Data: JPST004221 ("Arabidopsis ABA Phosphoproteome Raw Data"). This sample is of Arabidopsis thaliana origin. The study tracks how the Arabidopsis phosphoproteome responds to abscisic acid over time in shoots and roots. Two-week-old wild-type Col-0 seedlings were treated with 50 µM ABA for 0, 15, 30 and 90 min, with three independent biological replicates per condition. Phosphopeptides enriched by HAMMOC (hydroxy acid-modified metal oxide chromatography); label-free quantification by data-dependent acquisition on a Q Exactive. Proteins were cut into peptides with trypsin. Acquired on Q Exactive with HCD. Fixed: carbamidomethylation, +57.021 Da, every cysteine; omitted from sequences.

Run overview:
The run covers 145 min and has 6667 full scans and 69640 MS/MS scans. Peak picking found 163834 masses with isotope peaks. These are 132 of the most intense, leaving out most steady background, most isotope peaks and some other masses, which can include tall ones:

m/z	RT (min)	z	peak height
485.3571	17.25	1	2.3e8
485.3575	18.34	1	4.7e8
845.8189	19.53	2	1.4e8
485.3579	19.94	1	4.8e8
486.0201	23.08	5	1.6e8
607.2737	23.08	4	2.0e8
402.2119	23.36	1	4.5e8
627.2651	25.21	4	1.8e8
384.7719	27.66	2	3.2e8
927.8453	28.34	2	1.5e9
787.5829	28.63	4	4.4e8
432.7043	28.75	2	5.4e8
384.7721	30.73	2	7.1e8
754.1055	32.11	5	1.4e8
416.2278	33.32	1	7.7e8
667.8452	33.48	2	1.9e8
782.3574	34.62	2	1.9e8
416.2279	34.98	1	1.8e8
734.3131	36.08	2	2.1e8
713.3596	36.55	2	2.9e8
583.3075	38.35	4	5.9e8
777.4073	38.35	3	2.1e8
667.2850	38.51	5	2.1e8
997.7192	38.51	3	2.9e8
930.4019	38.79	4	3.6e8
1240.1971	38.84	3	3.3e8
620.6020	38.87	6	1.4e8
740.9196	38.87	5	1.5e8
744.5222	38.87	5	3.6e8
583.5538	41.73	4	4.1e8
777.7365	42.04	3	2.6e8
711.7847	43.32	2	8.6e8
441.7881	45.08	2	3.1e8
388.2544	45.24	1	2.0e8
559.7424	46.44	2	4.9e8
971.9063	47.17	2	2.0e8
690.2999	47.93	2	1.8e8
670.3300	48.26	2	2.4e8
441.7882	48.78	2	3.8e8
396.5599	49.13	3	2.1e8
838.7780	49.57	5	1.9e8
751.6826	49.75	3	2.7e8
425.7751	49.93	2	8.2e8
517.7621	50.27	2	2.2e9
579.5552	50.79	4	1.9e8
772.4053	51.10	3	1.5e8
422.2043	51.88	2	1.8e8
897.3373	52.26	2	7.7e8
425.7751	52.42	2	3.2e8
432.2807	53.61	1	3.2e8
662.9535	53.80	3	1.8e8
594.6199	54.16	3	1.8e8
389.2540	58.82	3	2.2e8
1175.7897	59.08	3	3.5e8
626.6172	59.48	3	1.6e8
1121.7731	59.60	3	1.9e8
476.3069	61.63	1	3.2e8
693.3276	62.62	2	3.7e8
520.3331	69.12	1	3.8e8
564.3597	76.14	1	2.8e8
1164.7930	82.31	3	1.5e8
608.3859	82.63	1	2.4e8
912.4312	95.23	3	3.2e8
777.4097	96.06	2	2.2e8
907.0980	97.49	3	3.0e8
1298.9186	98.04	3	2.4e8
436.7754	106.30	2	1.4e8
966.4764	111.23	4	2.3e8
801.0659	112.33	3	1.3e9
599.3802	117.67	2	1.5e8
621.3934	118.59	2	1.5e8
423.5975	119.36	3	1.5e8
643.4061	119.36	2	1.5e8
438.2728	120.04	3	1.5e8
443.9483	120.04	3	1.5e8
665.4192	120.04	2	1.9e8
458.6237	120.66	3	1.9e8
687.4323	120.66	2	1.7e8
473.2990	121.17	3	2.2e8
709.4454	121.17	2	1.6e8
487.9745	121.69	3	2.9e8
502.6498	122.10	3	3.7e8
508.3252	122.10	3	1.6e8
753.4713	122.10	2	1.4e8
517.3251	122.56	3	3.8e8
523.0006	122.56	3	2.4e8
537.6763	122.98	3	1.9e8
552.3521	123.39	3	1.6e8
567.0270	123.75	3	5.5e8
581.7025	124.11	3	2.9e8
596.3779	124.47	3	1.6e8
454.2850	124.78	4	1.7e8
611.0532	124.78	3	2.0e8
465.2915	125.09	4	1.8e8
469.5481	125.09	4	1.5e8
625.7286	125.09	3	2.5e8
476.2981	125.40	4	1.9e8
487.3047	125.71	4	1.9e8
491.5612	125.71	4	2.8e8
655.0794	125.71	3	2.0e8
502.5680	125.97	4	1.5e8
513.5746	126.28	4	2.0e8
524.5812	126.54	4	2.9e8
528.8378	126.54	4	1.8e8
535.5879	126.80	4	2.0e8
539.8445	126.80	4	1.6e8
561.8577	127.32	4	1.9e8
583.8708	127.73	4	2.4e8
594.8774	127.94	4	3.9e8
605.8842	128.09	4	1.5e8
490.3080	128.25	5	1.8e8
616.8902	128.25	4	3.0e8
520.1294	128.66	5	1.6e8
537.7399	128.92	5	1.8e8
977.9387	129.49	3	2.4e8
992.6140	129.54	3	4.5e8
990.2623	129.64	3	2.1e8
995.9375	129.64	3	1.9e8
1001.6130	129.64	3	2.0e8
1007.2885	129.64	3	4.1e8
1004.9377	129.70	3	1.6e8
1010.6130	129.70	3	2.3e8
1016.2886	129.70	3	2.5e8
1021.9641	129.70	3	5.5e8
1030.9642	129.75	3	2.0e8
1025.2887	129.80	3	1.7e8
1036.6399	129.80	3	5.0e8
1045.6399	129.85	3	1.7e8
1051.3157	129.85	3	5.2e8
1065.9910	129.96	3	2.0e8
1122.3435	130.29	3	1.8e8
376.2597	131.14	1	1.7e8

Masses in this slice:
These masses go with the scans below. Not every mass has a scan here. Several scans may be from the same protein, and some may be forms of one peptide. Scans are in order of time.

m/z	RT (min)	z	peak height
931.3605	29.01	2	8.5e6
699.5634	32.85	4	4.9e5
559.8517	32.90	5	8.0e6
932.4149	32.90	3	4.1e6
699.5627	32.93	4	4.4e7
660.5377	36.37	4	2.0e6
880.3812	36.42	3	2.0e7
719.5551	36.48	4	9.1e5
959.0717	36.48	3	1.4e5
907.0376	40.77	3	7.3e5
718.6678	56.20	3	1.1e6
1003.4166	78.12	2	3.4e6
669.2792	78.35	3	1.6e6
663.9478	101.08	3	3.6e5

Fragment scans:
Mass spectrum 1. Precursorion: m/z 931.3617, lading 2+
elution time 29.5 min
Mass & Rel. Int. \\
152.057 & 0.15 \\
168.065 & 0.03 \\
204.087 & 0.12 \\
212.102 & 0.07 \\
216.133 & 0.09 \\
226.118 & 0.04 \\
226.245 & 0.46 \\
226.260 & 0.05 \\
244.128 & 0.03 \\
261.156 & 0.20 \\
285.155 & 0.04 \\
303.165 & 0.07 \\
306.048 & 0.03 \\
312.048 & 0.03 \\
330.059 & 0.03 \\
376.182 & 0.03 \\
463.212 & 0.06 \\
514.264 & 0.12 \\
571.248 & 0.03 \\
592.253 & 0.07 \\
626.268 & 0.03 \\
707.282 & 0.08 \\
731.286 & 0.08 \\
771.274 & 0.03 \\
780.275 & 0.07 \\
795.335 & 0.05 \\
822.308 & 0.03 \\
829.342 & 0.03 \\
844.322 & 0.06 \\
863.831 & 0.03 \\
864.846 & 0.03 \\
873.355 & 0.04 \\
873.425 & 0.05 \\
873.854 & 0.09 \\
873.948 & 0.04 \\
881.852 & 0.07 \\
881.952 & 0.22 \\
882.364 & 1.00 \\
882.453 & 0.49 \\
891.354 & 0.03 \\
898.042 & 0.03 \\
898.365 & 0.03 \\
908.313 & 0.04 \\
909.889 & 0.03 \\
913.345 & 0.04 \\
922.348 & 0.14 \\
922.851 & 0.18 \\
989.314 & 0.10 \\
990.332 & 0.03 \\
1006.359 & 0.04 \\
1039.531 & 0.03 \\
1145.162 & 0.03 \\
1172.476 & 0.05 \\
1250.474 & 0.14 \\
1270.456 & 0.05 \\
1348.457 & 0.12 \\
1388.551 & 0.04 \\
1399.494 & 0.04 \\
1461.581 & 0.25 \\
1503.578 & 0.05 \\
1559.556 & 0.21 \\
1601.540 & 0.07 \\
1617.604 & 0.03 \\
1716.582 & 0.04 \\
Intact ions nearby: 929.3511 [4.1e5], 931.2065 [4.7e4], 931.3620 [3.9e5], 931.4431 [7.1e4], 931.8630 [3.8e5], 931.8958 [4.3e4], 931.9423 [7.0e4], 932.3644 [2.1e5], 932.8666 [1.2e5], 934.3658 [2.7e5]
Proposed sequence: SSKPNPFDS[+79.9663]DDESDNK
ID confidence: near certain
Protein: SNAP25 homologous protein SNAP33 (SNAP33, Q9S7P9)
Explained peaks:
- y2, 261.16
- y3, 376.18
- y4, 463.21
- y5, 592.25
- y6, 707.28
- y7, 822.31
- y8, 989.31
- y11, 1348.46
- y13, 1559.56
- y13(2+), 780.28
- y14(2+), 844.32
- b3, 303.17
- b5, 514.26
- b11, 1270.46
- b12, 1399.49
- b14, 1601.54
- y2-NH3, 244.13
- y9-H3PO4, 1006.36
- y11-H3PO4, 1250.47
- y13-H3PO4, 1461.58
- y13-H3PO4(2+), 731.29
- y13-H2O(2+), 771.27
- y14-H3PO4(2+), 795.34
- b3-H2O, 285.16
- b11-H3PO4, 1172.48
- b13-H3PO4, 1388.55
- b14-H3PO4, 1503.58
- b15-H3PO4, 1617.60
- precursor-H3PO4(2+), 882.36
- precursor-H2O(2+), 922.35
- precursor-NH3(2+), 922.85
- int PN, 212.10
- int SK, 216.13
- int PNPFD, 571.25

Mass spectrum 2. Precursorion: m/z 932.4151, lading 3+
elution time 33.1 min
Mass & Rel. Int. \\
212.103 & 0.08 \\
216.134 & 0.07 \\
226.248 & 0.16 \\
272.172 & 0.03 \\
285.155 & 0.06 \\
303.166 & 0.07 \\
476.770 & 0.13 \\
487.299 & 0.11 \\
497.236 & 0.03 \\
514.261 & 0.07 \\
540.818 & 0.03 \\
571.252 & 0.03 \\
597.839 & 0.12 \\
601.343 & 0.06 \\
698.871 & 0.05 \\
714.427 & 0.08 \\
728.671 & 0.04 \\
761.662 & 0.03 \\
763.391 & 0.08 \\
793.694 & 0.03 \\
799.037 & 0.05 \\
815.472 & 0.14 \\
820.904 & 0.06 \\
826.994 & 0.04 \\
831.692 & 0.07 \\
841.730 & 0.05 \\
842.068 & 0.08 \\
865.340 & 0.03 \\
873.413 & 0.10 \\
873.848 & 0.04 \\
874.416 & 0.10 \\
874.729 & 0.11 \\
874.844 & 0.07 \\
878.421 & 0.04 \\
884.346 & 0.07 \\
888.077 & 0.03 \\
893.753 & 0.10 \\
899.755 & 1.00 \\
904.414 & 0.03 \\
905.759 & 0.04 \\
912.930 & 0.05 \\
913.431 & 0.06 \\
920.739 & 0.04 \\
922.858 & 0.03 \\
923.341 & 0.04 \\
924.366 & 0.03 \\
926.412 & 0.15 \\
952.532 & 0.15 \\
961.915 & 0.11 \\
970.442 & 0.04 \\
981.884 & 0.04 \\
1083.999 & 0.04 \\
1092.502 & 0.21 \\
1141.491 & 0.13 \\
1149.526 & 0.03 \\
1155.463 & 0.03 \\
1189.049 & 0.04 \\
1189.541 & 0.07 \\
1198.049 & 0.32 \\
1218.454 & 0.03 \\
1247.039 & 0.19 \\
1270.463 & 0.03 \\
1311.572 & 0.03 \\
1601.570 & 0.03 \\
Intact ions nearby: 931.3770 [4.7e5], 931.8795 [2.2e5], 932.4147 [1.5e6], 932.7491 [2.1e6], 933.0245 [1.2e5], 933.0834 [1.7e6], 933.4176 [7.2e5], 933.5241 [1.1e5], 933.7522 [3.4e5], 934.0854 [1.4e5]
Relative to scan 1, this peptide measures about 933.51 Da heavier. Shared peaks include scan 1's b3, b5, b11 and b14. Moved by the same mass, divided by the ion's charge: scan 1's y13(2+) to 1247.04 (y21(2+) here).
Proposed sequence: SSKPNPFDS[+79.9663]DDESDNKHTLNPSKR
ID confidence: near certain
Protein: SNAP25 homologous protein SNAP33 (SNAP33, Q9S7P9)
Explained peaks:
- y4, 487.30
- y5, 601.34
- y6, 714.43
- y7, 815.47
- y8, 952.53
- y8(2+), 476.77
- y9(2+), 540.82
- y10(2+), 597.84
- y12(2+), 698.87
- y13(2+), 763.39
- y14(2+), 820.90
- y15(2+), 878.42
- y16(2+), 961.92
- y19(2+), 1141.49
- y21(2+), 1247.04
- y21(3+), 831.69
- b3, 303.17
- b5, 514.26
- b8, 873.41
- b11, 1270.46
- b14, 1601.57
- y16-H3PO4(2+), 912.93
- y17-H3PO4(2+), 970.44
- y19-H3PO4(2+), 1092.50
- y20-H3PO4(2+), 1149.53
- y21-H3PO4(2+), 1198.05
- b3-H2O, 285.16
- b5-NH3, 497.24
- b17-H2O(2+), 981.88
- precursor-H3PO4(3+), 899.76
- precursor-H2O(3+), 926.41
- int PN, 212.10
- int SK, 216.13
- int PNPFD, 571.25
- b8 isotope, 874.42
- y16-H3PO4(2+) isotope, 913.43

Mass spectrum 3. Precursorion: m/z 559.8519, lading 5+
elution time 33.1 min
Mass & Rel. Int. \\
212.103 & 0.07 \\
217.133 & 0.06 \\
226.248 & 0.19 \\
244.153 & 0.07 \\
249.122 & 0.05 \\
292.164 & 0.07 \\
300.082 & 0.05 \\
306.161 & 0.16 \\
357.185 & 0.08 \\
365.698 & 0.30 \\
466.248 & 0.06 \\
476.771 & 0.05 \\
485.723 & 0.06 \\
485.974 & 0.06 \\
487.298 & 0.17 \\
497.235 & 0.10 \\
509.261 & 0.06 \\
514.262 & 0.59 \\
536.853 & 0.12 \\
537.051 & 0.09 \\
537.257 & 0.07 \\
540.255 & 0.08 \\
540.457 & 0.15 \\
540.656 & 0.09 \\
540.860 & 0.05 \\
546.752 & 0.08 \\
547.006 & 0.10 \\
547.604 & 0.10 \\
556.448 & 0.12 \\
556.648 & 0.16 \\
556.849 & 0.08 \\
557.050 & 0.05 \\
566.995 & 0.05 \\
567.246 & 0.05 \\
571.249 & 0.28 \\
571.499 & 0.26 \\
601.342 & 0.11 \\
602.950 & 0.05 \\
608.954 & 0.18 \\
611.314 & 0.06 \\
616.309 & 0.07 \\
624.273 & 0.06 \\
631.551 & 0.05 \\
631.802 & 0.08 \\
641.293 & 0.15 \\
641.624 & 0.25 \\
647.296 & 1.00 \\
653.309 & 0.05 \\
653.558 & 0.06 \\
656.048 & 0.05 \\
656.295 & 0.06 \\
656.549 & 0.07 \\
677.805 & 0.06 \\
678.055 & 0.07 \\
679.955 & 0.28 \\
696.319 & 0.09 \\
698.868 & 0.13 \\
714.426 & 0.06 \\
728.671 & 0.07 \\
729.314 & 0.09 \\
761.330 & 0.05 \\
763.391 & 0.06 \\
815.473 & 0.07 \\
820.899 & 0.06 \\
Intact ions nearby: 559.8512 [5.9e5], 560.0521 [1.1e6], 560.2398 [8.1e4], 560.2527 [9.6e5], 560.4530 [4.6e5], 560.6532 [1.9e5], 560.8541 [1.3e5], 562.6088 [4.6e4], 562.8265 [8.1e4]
Same neutral mass as scan 2, in a different charge state and at about the same time. The peaks in common include that scan's y4, y5, y6, y7, y8(2+), y12(2+), y13(2+) and y14(2+).
Proposed sequence: SSKPNPFDS[+79.9663]DDESDNKHTLNPSKR
ID confidence: near certain
Protein: SNAP25 homologous protein SNAP33 (SNAP33, Q9S7P9)
Explained peaks:
- y4, 487.30
- y4(2+), 244.15
- y5, 601.34
- y6, 714.43
- y7, 815.47
- y8(2+), 476.77
- y12(2+), 698.87
- y12(3+), 466.25
- y13(2+), 763.39
- y13(3+), 509.26
- y14(2+), 820.90
- y14(3+), 547.60
- y17(3+), 679.96
- y19(3+), 761.33
- b5, 514.26
- b6, 611.31
- b6(2+), 306.16
- b5-NH3, 497.24
- b5-NH3(2+), 249.12
- precursor-H3PO4(5+), 540.26
- precursor-NH3(5+), 556.45
- int PNPFD, 571.25
- precursor-H3PO4(5+) isotope, 540.46
- precursor-H3PO4(5+) 2nd isotope, 540.66
- precursor-H3PO4(5+) 3rd isotope, 540.86
- precursor-NH3(5+) isotope, 556.65
- precursor-NH3(5+) 2nd isotope, 556.85
- precursor-NH3(5+) 3rd isotope, 557.05

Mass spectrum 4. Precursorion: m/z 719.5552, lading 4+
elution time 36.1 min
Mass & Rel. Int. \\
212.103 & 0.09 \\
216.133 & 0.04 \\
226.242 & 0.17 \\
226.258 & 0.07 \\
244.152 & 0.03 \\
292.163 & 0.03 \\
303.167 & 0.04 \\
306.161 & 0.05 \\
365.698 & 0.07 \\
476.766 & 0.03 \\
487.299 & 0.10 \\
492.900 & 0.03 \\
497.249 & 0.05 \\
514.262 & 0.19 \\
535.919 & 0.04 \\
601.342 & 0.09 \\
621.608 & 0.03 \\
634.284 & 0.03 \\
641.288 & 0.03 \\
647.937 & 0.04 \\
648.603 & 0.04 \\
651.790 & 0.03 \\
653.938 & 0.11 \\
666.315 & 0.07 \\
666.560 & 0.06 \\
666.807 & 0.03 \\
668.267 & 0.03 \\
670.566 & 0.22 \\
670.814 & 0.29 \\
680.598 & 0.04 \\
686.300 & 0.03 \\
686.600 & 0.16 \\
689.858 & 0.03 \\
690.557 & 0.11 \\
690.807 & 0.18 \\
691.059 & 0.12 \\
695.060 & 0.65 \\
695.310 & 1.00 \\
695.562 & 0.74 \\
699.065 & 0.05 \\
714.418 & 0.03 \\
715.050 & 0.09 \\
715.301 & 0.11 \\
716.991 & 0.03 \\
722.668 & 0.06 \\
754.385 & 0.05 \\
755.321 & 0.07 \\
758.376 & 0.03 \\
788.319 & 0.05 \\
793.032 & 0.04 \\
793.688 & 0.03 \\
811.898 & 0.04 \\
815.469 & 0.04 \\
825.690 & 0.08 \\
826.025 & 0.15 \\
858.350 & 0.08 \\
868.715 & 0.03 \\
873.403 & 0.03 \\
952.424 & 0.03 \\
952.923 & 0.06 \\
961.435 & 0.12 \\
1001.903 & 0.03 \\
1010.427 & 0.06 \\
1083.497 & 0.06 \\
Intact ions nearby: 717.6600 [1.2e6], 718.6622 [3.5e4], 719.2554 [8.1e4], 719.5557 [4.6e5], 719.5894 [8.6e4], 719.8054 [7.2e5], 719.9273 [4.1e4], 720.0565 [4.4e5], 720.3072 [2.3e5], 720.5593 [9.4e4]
Against scan 2, this peptide measures about 79.97 Da heavier. The peaks in common include that scan's b3, b5, b8, y4, y5, y6, y7 and y8(2+). Shifted by that mass, divided by the ion's charge: scan 2's y16(2+) to 1001.90.
Proposed sequence: SSKPNPFDS[+79.9663]DDES[+79.9663]DNKHTLNPSKR
ID confidence: near certain
Protein: SNAP25 homologous protein SNAP33 (SNAP33, Q9S7P9)
Explained peaks:
- y4, 487.30
- y4(2+), 244.15
- y5, 601.34
- y6, 714.42
- y7, 815.47
- y8(2+), 476.77
- y12(3+), 492.90
- y13(3+), 535.92
- y16(2+), 1001.90
- y16(3+), 668.27
- b3, 303.17
- b5, 514.26
- b6(2+), 306.16
- b7, 758.38
- b8, 873.40
- b22(3+), 858.35
- y12-H3PO4(2+), 689.86
- y13-H3PO4(2+), 754.39
- y14-H3PO4(2+), 811.90
- y16-H3PO4(2+), 952.92
- y17-H3PO4(2+), 1010.43
- precursor-H3PO4(4+), 695.06
- precursor-H2O(4+), 715.05
- precursor-NH3(4+), 715.30
- precursor-H3PO4(4+) isotope, 695.31
- precursor-H3PO4(4+) 2nd isotope, 695.56

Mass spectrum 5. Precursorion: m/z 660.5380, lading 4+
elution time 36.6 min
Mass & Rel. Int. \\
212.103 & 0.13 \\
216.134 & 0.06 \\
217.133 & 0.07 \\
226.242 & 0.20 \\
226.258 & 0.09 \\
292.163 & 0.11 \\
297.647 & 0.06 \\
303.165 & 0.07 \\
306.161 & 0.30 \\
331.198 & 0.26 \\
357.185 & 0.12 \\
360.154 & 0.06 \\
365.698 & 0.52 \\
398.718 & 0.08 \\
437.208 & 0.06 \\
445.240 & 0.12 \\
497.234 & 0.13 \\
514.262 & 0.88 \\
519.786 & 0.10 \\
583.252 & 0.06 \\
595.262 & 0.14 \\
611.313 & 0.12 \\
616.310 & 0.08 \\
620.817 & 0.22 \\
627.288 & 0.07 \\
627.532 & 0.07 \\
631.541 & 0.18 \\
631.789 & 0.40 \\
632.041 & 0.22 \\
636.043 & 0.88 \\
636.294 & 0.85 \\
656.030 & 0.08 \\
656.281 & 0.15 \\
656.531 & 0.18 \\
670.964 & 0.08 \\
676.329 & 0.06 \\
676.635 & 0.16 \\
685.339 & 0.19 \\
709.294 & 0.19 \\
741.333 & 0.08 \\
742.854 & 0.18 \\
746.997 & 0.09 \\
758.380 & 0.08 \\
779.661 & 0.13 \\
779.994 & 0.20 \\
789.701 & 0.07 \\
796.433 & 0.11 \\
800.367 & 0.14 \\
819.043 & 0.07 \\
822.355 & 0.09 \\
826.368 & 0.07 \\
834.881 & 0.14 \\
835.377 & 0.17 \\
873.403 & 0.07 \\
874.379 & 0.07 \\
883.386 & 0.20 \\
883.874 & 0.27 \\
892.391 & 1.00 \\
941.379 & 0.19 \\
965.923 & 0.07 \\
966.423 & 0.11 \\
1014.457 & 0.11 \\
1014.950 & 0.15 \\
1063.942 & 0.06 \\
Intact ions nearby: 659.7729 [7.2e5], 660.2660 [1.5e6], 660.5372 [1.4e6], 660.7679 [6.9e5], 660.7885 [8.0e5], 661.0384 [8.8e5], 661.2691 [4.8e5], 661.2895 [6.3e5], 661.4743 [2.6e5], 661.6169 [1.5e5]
Compared with scan 3, this peptide measures about 156.10 Da lighter. Shared peaks include that scan's b5, b6 and b6(2+). Moved by the same mass, divided by the ion's charge: scan 3's y4 to 331.20 (y3 here), y5 to 445.24 (y4 here), y8(2+) to 398.72 (y7(2+) here), y12(2+) to 620.82 (y11(2+) here), y13(2+) to 685.34 (y12(2+) here).
Proposed sequence: SSKPNPFDS[+79.9663]DDESDNKHTLNPSK
ID confidence: near certain
Protein: SNAP25 homologous protein SNAP33 (SNAP33, Q9S7P9)
Explained peaks:
- y3, 331.20
- y4, 445.24
- y7, 796.43
- y7(2+), 398.72
- y9(2+), 519.79
- y11(2+), 620.82
- y12(2+), 685.34
- y13(2+), 742.85
- y14(2+), 800.37
- y15(2+), 883.87
- y16(2+), 941.38
- y18(3+), 709.29
- y20(3+), 779.66
- y21(3+), 822.36
- b3, 303.17
- b5, 514.26
- b6, 611.31
- b6(2+), 306.16
- b7, 758.38
- b8, 873.40
- b8(2+), 437.21
- y2-H2O, 216.13
- y12-H2O(2+), 676.33
- y15-H3PO4(2+), 834.88
- y16-H3PO4(2+), 892.39
- y17-H3PO4(2+), 965.92
- y18-H3PO4(2+), 1014.46
- b5-NH3, 497.23
- b6-NH3(2+), 297.65
- precursor-H3PO4(4+), 636.04
- precursor-H2O(4+), 656.03
- precursor-NH3(4+), 656.28
- int PN, 212.10
- int PFD, 360.15
- precursor-H3PO4(4+) isotope, 636.29
- precursor-NH3(4+) isotope, 656.53
- y20(3+) isotope, 779.99
- y15-H3PO4(2+) isotope, 835.38
- y17-H3PO4(2+) isotope, 966.42
- y18-H3PO4(2+) isotope, 1014.95

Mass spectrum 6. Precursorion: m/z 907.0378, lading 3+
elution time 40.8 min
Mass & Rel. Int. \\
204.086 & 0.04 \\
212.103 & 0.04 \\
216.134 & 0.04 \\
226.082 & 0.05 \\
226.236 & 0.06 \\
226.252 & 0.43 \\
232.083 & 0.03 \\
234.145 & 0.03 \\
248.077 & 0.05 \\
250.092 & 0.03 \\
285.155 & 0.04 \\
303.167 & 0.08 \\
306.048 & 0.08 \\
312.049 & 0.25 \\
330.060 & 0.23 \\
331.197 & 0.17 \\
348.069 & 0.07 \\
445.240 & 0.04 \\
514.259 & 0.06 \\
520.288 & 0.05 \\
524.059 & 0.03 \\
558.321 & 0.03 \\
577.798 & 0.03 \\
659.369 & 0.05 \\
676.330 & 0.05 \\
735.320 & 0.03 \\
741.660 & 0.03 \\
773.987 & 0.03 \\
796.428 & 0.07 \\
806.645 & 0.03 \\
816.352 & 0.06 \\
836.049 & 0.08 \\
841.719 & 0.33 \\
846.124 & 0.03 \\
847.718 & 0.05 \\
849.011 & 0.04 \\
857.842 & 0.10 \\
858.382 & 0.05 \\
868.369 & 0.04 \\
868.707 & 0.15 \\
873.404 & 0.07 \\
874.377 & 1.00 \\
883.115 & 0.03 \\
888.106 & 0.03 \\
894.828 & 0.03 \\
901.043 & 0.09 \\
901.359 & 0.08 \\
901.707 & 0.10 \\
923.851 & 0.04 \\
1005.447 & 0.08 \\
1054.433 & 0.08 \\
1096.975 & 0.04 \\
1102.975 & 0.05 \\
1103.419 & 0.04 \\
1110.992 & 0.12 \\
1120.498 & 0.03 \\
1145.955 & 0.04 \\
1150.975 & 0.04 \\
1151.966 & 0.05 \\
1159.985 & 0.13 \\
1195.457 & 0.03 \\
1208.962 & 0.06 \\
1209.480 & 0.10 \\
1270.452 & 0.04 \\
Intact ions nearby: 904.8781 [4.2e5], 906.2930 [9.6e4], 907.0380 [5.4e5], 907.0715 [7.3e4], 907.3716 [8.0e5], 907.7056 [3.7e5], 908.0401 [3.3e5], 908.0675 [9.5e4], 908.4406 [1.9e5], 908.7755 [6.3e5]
Compared with scan 5, this peptide measures about 79.97 Da heavier. The peaks in common include that scan's b3, b5, b8, y3, y4 and y7. Moved by the same mass, divided by the ion's charge: that scan's y15(2+) to 923.85, y21(3+) to 849.01.
Proposed sequence: SSKPNPFDS[+79.9663]DDES[+79.9663]DNKHTLNPSK
ID confidence: very likely
Protein: SNAP25 homologous protein SNAP33 (SNAP33, Q9S7P9)
Explained peaks:
- y2, 234.15
- y3, 331.20
- y4, 445.24
- y5, 558.32
- y6, 659.37
- y7, 796.43
- y15(2+), 923.85
- y18(2+), 1103.42
- y20(2+), 1208.96
- y21(3+), 849.01
- b3, 303.17
- b5, 514.26
- b8, 873.40
- b11, 1270.45
- y2-H2O, 216.13
- y12-H3PO4(2+), 676.33
- y18-H3PO4(2+), 1054.43
- y20-H3PO4(2+), 1159.99
- b3-H2O, 285.16
- b20-H3PO4(2+), 1145.96
- precursor-H3PO4(3+), 874.38
- precursor-H2O(3+), 901.04
- precursor-NH3(3+), 901.36
- int PN, 212.10

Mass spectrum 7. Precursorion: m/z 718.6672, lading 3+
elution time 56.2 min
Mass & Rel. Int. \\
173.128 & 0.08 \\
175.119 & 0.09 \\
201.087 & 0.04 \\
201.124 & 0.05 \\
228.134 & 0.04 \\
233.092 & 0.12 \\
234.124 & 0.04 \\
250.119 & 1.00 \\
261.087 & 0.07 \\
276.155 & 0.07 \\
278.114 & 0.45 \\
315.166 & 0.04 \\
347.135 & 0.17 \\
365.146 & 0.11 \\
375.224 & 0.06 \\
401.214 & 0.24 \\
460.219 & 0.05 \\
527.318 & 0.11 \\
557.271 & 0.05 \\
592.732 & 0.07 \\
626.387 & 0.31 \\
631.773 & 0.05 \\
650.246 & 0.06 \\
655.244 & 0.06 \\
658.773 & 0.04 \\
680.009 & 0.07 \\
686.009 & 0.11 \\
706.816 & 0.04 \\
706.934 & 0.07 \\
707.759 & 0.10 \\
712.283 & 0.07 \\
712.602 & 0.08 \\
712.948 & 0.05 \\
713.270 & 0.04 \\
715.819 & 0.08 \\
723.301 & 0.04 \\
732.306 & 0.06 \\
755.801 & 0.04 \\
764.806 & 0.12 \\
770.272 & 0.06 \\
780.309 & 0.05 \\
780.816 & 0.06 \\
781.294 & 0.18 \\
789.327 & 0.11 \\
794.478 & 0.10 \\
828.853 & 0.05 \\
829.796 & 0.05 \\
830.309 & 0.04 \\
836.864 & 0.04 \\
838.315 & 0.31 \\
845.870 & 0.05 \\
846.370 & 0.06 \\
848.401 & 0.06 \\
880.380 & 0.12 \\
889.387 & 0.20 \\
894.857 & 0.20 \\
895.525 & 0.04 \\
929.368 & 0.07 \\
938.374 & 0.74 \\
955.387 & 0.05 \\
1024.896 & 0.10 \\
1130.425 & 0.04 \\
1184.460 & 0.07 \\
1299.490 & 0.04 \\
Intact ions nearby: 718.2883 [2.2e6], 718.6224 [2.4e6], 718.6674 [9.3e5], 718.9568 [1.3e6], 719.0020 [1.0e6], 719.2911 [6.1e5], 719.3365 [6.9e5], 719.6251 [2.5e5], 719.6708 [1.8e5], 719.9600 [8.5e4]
Proposed sequence: KAEVVVPATES[+79.9663]DGDDSVVEK
ID confidence: very likely
Protein: Coiled-coil protein (C24_LOCUS10909, A0A5S9X7I1)
Explained peaks:
- y2, 276.16
- y3, 375.22
- y8, 848.40
- y10, 1130.43
- y14(2+), 764.81
- b5, 527.32
- b6, 626.39
- b8, 794.48
- b9, 895.53
- y12-H3PO4(2+), 631.77
- y14-H3PO4(2+), 715.82
- y14-H2O(2+), 755.80
- precursor-H3PO4(3+), 686.01

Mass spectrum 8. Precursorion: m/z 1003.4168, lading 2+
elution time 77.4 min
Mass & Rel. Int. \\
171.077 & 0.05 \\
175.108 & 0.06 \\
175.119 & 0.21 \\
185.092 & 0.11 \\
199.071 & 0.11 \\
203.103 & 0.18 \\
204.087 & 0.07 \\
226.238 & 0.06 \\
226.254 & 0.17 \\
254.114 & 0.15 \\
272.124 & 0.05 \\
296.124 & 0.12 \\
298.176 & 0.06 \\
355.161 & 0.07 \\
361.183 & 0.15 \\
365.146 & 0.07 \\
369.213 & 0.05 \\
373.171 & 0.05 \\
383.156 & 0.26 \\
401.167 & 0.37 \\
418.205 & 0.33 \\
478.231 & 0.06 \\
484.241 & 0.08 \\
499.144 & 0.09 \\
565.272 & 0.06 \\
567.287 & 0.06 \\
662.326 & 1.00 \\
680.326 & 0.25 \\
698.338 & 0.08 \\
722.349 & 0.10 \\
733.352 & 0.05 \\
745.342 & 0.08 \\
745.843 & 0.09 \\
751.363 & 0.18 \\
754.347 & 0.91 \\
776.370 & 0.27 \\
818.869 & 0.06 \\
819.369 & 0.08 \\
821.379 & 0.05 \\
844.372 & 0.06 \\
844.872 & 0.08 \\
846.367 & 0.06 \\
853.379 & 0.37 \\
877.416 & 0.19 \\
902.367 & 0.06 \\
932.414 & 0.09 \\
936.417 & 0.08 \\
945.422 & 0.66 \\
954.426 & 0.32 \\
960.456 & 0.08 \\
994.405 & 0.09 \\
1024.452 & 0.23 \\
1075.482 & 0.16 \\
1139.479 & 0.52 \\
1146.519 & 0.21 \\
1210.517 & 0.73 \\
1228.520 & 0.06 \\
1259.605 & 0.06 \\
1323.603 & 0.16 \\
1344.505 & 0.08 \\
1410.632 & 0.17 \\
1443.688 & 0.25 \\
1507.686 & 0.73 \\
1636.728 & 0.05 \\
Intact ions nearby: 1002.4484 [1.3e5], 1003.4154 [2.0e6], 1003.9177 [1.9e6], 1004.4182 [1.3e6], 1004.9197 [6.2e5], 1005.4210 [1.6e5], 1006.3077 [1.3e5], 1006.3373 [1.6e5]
Proposed sequence: TTS[+79.9663]EPSLADM[+15.9949]TNPFGGER
ID confidence: near certain
Protein: SNAP25 homologous protein SNAP33 (SNAP33, Q9S7P9)
Explained peaks:
- y1, 175.12
- y3, 361.18
- y4, 418.21
- y5, 565.27
- y6, 662.33
- y7, 776.37
- y8, 877.42
- y9, 1024.45
- y10, 1139.48
- y11, 1210.52
- y12, 1323.60
- y13, 1410.63
- y14, 1507.69
- y14(2+), 754.35
- y15, 1636.73
- y15(2+), 818.87
- y16(2+), 902.37
- b2, 203.10
- b4, 499.14
- b12, 1344.51
- y9-CH4SO, 960.46
- y10-CH4SO, 1075.48
- y11-CH4SO, 1146.52
- y12-CH4SO, 1259.61
- y14-CH4SO, 1443.69
- y14-CH4SO(2+), 722.35
- y14-H2O(2+), 745.34
- y16-H3PO4(2+), 853.38
- b2-H2O, 185.09
- b3-H3PO4, 272.12
- b4-H3PO4, 401.17
- b7-H3PO4, 698.34
- a2, 175.11
- precursor-H3PO4(2+), 954.43
- precursor-H2O(2+), 994.41
- int PSL, 298.18
- int PSLA, 369.21
- int PSLAD, 484.24
- y14-H2O(2+) isotope, 745.84
- y15(2+) isotope, 819.37

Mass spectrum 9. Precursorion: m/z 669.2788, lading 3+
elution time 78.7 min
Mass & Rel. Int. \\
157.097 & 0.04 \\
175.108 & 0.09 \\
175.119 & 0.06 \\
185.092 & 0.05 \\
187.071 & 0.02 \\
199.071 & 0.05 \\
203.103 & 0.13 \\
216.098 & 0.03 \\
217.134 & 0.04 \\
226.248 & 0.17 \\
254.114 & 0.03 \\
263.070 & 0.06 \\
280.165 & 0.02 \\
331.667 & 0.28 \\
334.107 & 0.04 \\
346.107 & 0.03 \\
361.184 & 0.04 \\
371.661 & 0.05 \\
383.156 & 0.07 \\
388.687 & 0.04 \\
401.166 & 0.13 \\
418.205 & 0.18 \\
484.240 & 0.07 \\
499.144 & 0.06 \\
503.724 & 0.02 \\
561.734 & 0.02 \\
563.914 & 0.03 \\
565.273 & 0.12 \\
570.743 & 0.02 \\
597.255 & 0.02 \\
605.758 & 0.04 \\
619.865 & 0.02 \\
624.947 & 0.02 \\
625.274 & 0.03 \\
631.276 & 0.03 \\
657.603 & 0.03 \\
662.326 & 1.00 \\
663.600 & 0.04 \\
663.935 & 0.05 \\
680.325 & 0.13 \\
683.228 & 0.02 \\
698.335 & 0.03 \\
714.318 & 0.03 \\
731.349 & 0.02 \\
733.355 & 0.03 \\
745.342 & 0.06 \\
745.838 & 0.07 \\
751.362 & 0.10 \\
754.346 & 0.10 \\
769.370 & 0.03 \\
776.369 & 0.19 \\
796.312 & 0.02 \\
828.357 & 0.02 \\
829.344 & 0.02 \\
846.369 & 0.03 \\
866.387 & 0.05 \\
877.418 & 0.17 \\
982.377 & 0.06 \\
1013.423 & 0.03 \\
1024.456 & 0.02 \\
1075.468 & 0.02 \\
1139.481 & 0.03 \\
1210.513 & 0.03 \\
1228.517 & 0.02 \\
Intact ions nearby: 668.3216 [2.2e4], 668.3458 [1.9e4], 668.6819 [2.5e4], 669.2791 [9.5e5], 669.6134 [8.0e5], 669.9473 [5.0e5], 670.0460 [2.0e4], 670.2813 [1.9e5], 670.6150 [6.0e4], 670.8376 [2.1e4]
The same neutral mass as scan 8, in a different charge state. The peaks in common include that scan's y5, y6, y7, y8, y9, y10, y11 and y14(2+).
Proposed sequence: TTS[+79.9663]EPSLADM[+15.9949]TNPFGGER
ID confidence: likely
Other candidates: TT[+79.9663]SEPSLADM[+15.9949]TNPFGGER [long shot]; T[+79.9663]TSEPSLADM[+15.9949]TNPFGGER [long shot]
Too few site-determining ions to place the modification firmly.
Protein: SNAP25 homologous protein SNAP33 (SNAP33, Q9S7P9)
Explained peaks, assuming the first:
- y1, 175.12
- y3, 361.18
- y4, 418.21
- y5, 565.27
- y6, 662.33
- y6(2+), 331.67
- y7, 776.37
- y7(2+), 388.69
- y8, 877.42
- y9, 1024.46
- y10, 1139.48
- y11, 1210.51
- y11(2+), 605.76
- y14(2+), 754.35
- b2, 203.10
- b4, 499.14
- b6, 683.23
- b7, 796.31
- b9, 982.38
- y9-H2O(2+), 503.72
- y10-NH3(2+), 561.73
- y14-H2O(2+), 745.34
- y14-NH3(2+), 745.84
- b2-H2O, 185.09
- b4-H3PO4, 401.17
- b7-H3PO4, 698.34
- b8-H3PO4, 769.37
- a2, 175.11
- precursor-NH3(3+), 663.60
- int AD, 187.07
- int TN, 216.10
- int DM[+15.9949], 263.07
- int ADM[+15.9949], 334.11
- int PSLAD, 484.24
- int PSLADM[+15.9949], 631.28
- precursor-NH3(3+) isotope, 663.94

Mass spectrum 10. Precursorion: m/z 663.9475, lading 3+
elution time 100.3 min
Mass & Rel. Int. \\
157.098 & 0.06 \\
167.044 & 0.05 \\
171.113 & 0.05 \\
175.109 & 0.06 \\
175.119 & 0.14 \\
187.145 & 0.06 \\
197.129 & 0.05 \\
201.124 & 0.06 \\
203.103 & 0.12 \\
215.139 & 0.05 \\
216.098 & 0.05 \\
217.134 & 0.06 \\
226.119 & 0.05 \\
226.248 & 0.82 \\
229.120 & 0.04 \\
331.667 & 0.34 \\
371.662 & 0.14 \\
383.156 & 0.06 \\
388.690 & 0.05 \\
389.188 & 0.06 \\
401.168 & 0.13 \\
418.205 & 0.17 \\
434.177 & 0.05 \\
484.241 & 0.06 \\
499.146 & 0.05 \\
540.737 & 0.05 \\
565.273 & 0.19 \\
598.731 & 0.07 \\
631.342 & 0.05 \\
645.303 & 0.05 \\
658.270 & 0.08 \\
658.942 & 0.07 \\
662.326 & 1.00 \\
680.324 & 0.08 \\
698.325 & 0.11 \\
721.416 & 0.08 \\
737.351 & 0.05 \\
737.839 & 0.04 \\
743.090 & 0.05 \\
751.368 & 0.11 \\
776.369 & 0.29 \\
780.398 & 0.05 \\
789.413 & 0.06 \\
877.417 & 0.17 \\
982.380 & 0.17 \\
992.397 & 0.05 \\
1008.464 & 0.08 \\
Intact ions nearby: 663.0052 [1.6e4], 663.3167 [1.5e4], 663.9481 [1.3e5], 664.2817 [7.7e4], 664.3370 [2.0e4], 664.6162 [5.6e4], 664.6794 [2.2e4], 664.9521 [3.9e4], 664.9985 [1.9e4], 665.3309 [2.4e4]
Relative to scan 8, this peptide measures about 16.00 Da lighter. Shared peaks include scan 8's b2, b4, y1, y4, y5, y6, y7 and y8. Moved by the same mass: that scan's y9 to 1008.46.
Proposed sequence: TTS[+79.9663]EPSLADMTNPFGGER
ID confidence: likely
Other candidates: TTSEPS[+79.9663]LADMTNPFGGER [long shot]
Too few site-determining ions to place the modification firmly.
Protein: SNAP25 homologous protein SNAP33 (SNAP33, Q9S7P9)
Explained peaks, assuming the first:
- y1, 175.12
- y4, 418.21
- y5, 565.27
- y6, 662.33
- y6(2+), 331.67
- y7, 776.37
- y7(2+), 388.69
- y8, 877.42
- y9, 1008.46
- b2, 203.10
- b4, 499.15
- b9, 982.38
- y6-NH3, 645.30
- y14-H2O(2+), 737.35
- y14-NH3(2+), 737.84
- b4-H3PO4, 401.17
- a2, 175.11
- precursor-NH3(3+), 658.27
- int SL, 201.12
- int TN, 216.10
- int PSLAD, 484.24

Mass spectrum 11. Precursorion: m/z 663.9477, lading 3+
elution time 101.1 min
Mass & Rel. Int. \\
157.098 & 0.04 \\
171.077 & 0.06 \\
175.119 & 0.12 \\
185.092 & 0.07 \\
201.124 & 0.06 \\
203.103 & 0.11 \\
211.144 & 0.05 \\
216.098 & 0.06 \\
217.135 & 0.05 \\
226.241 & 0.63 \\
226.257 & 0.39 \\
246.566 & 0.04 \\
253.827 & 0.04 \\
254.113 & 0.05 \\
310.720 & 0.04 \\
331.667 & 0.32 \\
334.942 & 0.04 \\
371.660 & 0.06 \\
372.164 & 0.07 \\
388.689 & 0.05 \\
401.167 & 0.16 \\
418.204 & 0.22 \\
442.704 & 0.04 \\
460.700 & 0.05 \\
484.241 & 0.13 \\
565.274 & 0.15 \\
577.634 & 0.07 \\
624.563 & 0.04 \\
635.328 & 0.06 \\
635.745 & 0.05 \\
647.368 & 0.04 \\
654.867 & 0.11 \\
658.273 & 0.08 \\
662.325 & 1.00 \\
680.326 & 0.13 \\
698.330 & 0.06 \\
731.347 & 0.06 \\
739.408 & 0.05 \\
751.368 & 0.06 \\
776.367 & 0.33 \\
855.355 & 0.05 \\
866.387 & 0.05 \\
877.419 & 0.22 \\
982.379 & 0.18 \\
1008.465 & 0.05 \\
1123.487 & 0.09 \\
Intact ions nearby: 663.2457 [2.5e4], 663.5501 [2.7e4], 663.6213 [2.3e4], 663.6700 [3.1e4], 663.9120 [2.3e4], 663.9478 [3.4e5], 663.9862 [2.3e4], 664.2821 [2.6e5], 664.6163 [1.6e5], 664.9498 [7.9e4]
Relative to scan 8, the neutral mass is about 16.00 Da lighter. The peaks in common include scan 8's b2, y1, y4, y5, y6, y7 and y8. Shifted by that mass: that scan's y9 to 1008.47, y10 to 1123.49.
Proposed sequence: TTS[+79.9663]EPSLADMTNPFGGER
ID confidence: toss-up
Other candidates: TTSEPS[+79.9663]LADMTNPFGGER [long shot]; T[+79.9663]TSEPSLADMTNPFGGER [long shot]
Too few site-determining ions to place the modification firmly.
Protein: SNAP25 homologous protein SNAP33 (SNAP33, Q9S7P9)
Explained peaks, assuming the first:
- y1, 175.12
- y4, 418.20
- y5, 565.27
- y6, 662.33
- y6(2+), 331.67
- y7, 776.37
- y7(2+), 388.69
- y8, 877.42
- y9, 1008.47
- y10, 1123.49
- b2, 203.10
- b9, 982.38
- b2-H2O, 185.09
- b4-H3PO4, 401.17
- b7-H3PO4, 698.33
- precursor-NH3(3+), 658.27
- int SL, 201.12
- int TN, 216.10
- int PSLAD, 484.24

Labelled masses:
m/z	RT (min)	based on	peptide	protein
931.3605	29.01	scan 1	SSKPNPFDS[+79.9663]DDESDNK	SNAP33
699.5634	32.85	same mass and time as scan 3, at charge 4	SSKPNPFDS[+79.9663]DDESDNKHTLNPSKR	SNAP33
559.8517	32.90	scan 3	SSKPNPFDS[+79.9663]DDESDNKHTLNPSKR	SNAP33
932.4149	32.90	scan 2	SSKPNPFDS[+79.9663]DDESDNKHTLNPSKR	SNAP33
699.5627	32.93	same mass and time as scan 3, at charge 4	SSKPNPFDS[+79.9663]DDESDNKHTLNPSKR	SNAP33
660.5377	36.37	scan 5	SSKPNPFDS[+79.9663]DDESDNKHTLNPSK	SNAP33
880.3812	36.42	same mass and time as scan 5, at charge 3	SSKPNPFDS[+79.9663]DDESDNKHTLNPSK	SNAP33
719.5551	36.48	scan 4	SSKPNPFDS[+79.9663]DDES[+79.9663]DNKHTLNPSKR	SNAP33
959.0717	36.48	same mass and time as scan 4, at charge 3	SSKPNPFDS[+79.9663]DDES[+79.9663]DNKHTLNPSKR	SNAP33
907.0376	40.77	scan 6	SSKPNPFDS[+79.9663]DDES[+79.9663]DNKHTLNPSK	SNAP33
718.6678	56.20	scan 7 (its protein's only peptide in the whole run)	KAEVVVPATES[+79.9663]DGDDSVVEK	Coiled-coil protein (A0A5S9X7I1) (rests on one peptide)
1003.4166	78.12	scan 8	TTS[+79.9663]EPSLADM[+15.9949]TNPFGGER	SNAP33
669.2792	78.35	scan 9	TTS[+79.9663]EPSLADM[+15.9949]TNPFGGER (site uncertain)	SNAP33
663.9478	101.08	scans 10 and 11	TTS[+79.9663]EPSLADMTNPFGGER (site uncertain)	SNAP33

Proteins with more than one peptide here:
- Scans 1, 2, 3, 4, 5, 6, 8, 9, 10 and 11: 4 peptides of SNAP25 homologous protein SNAP33 (SNAP33, Q9S7P9). These scans cover residues 21-62 of its 300 residues.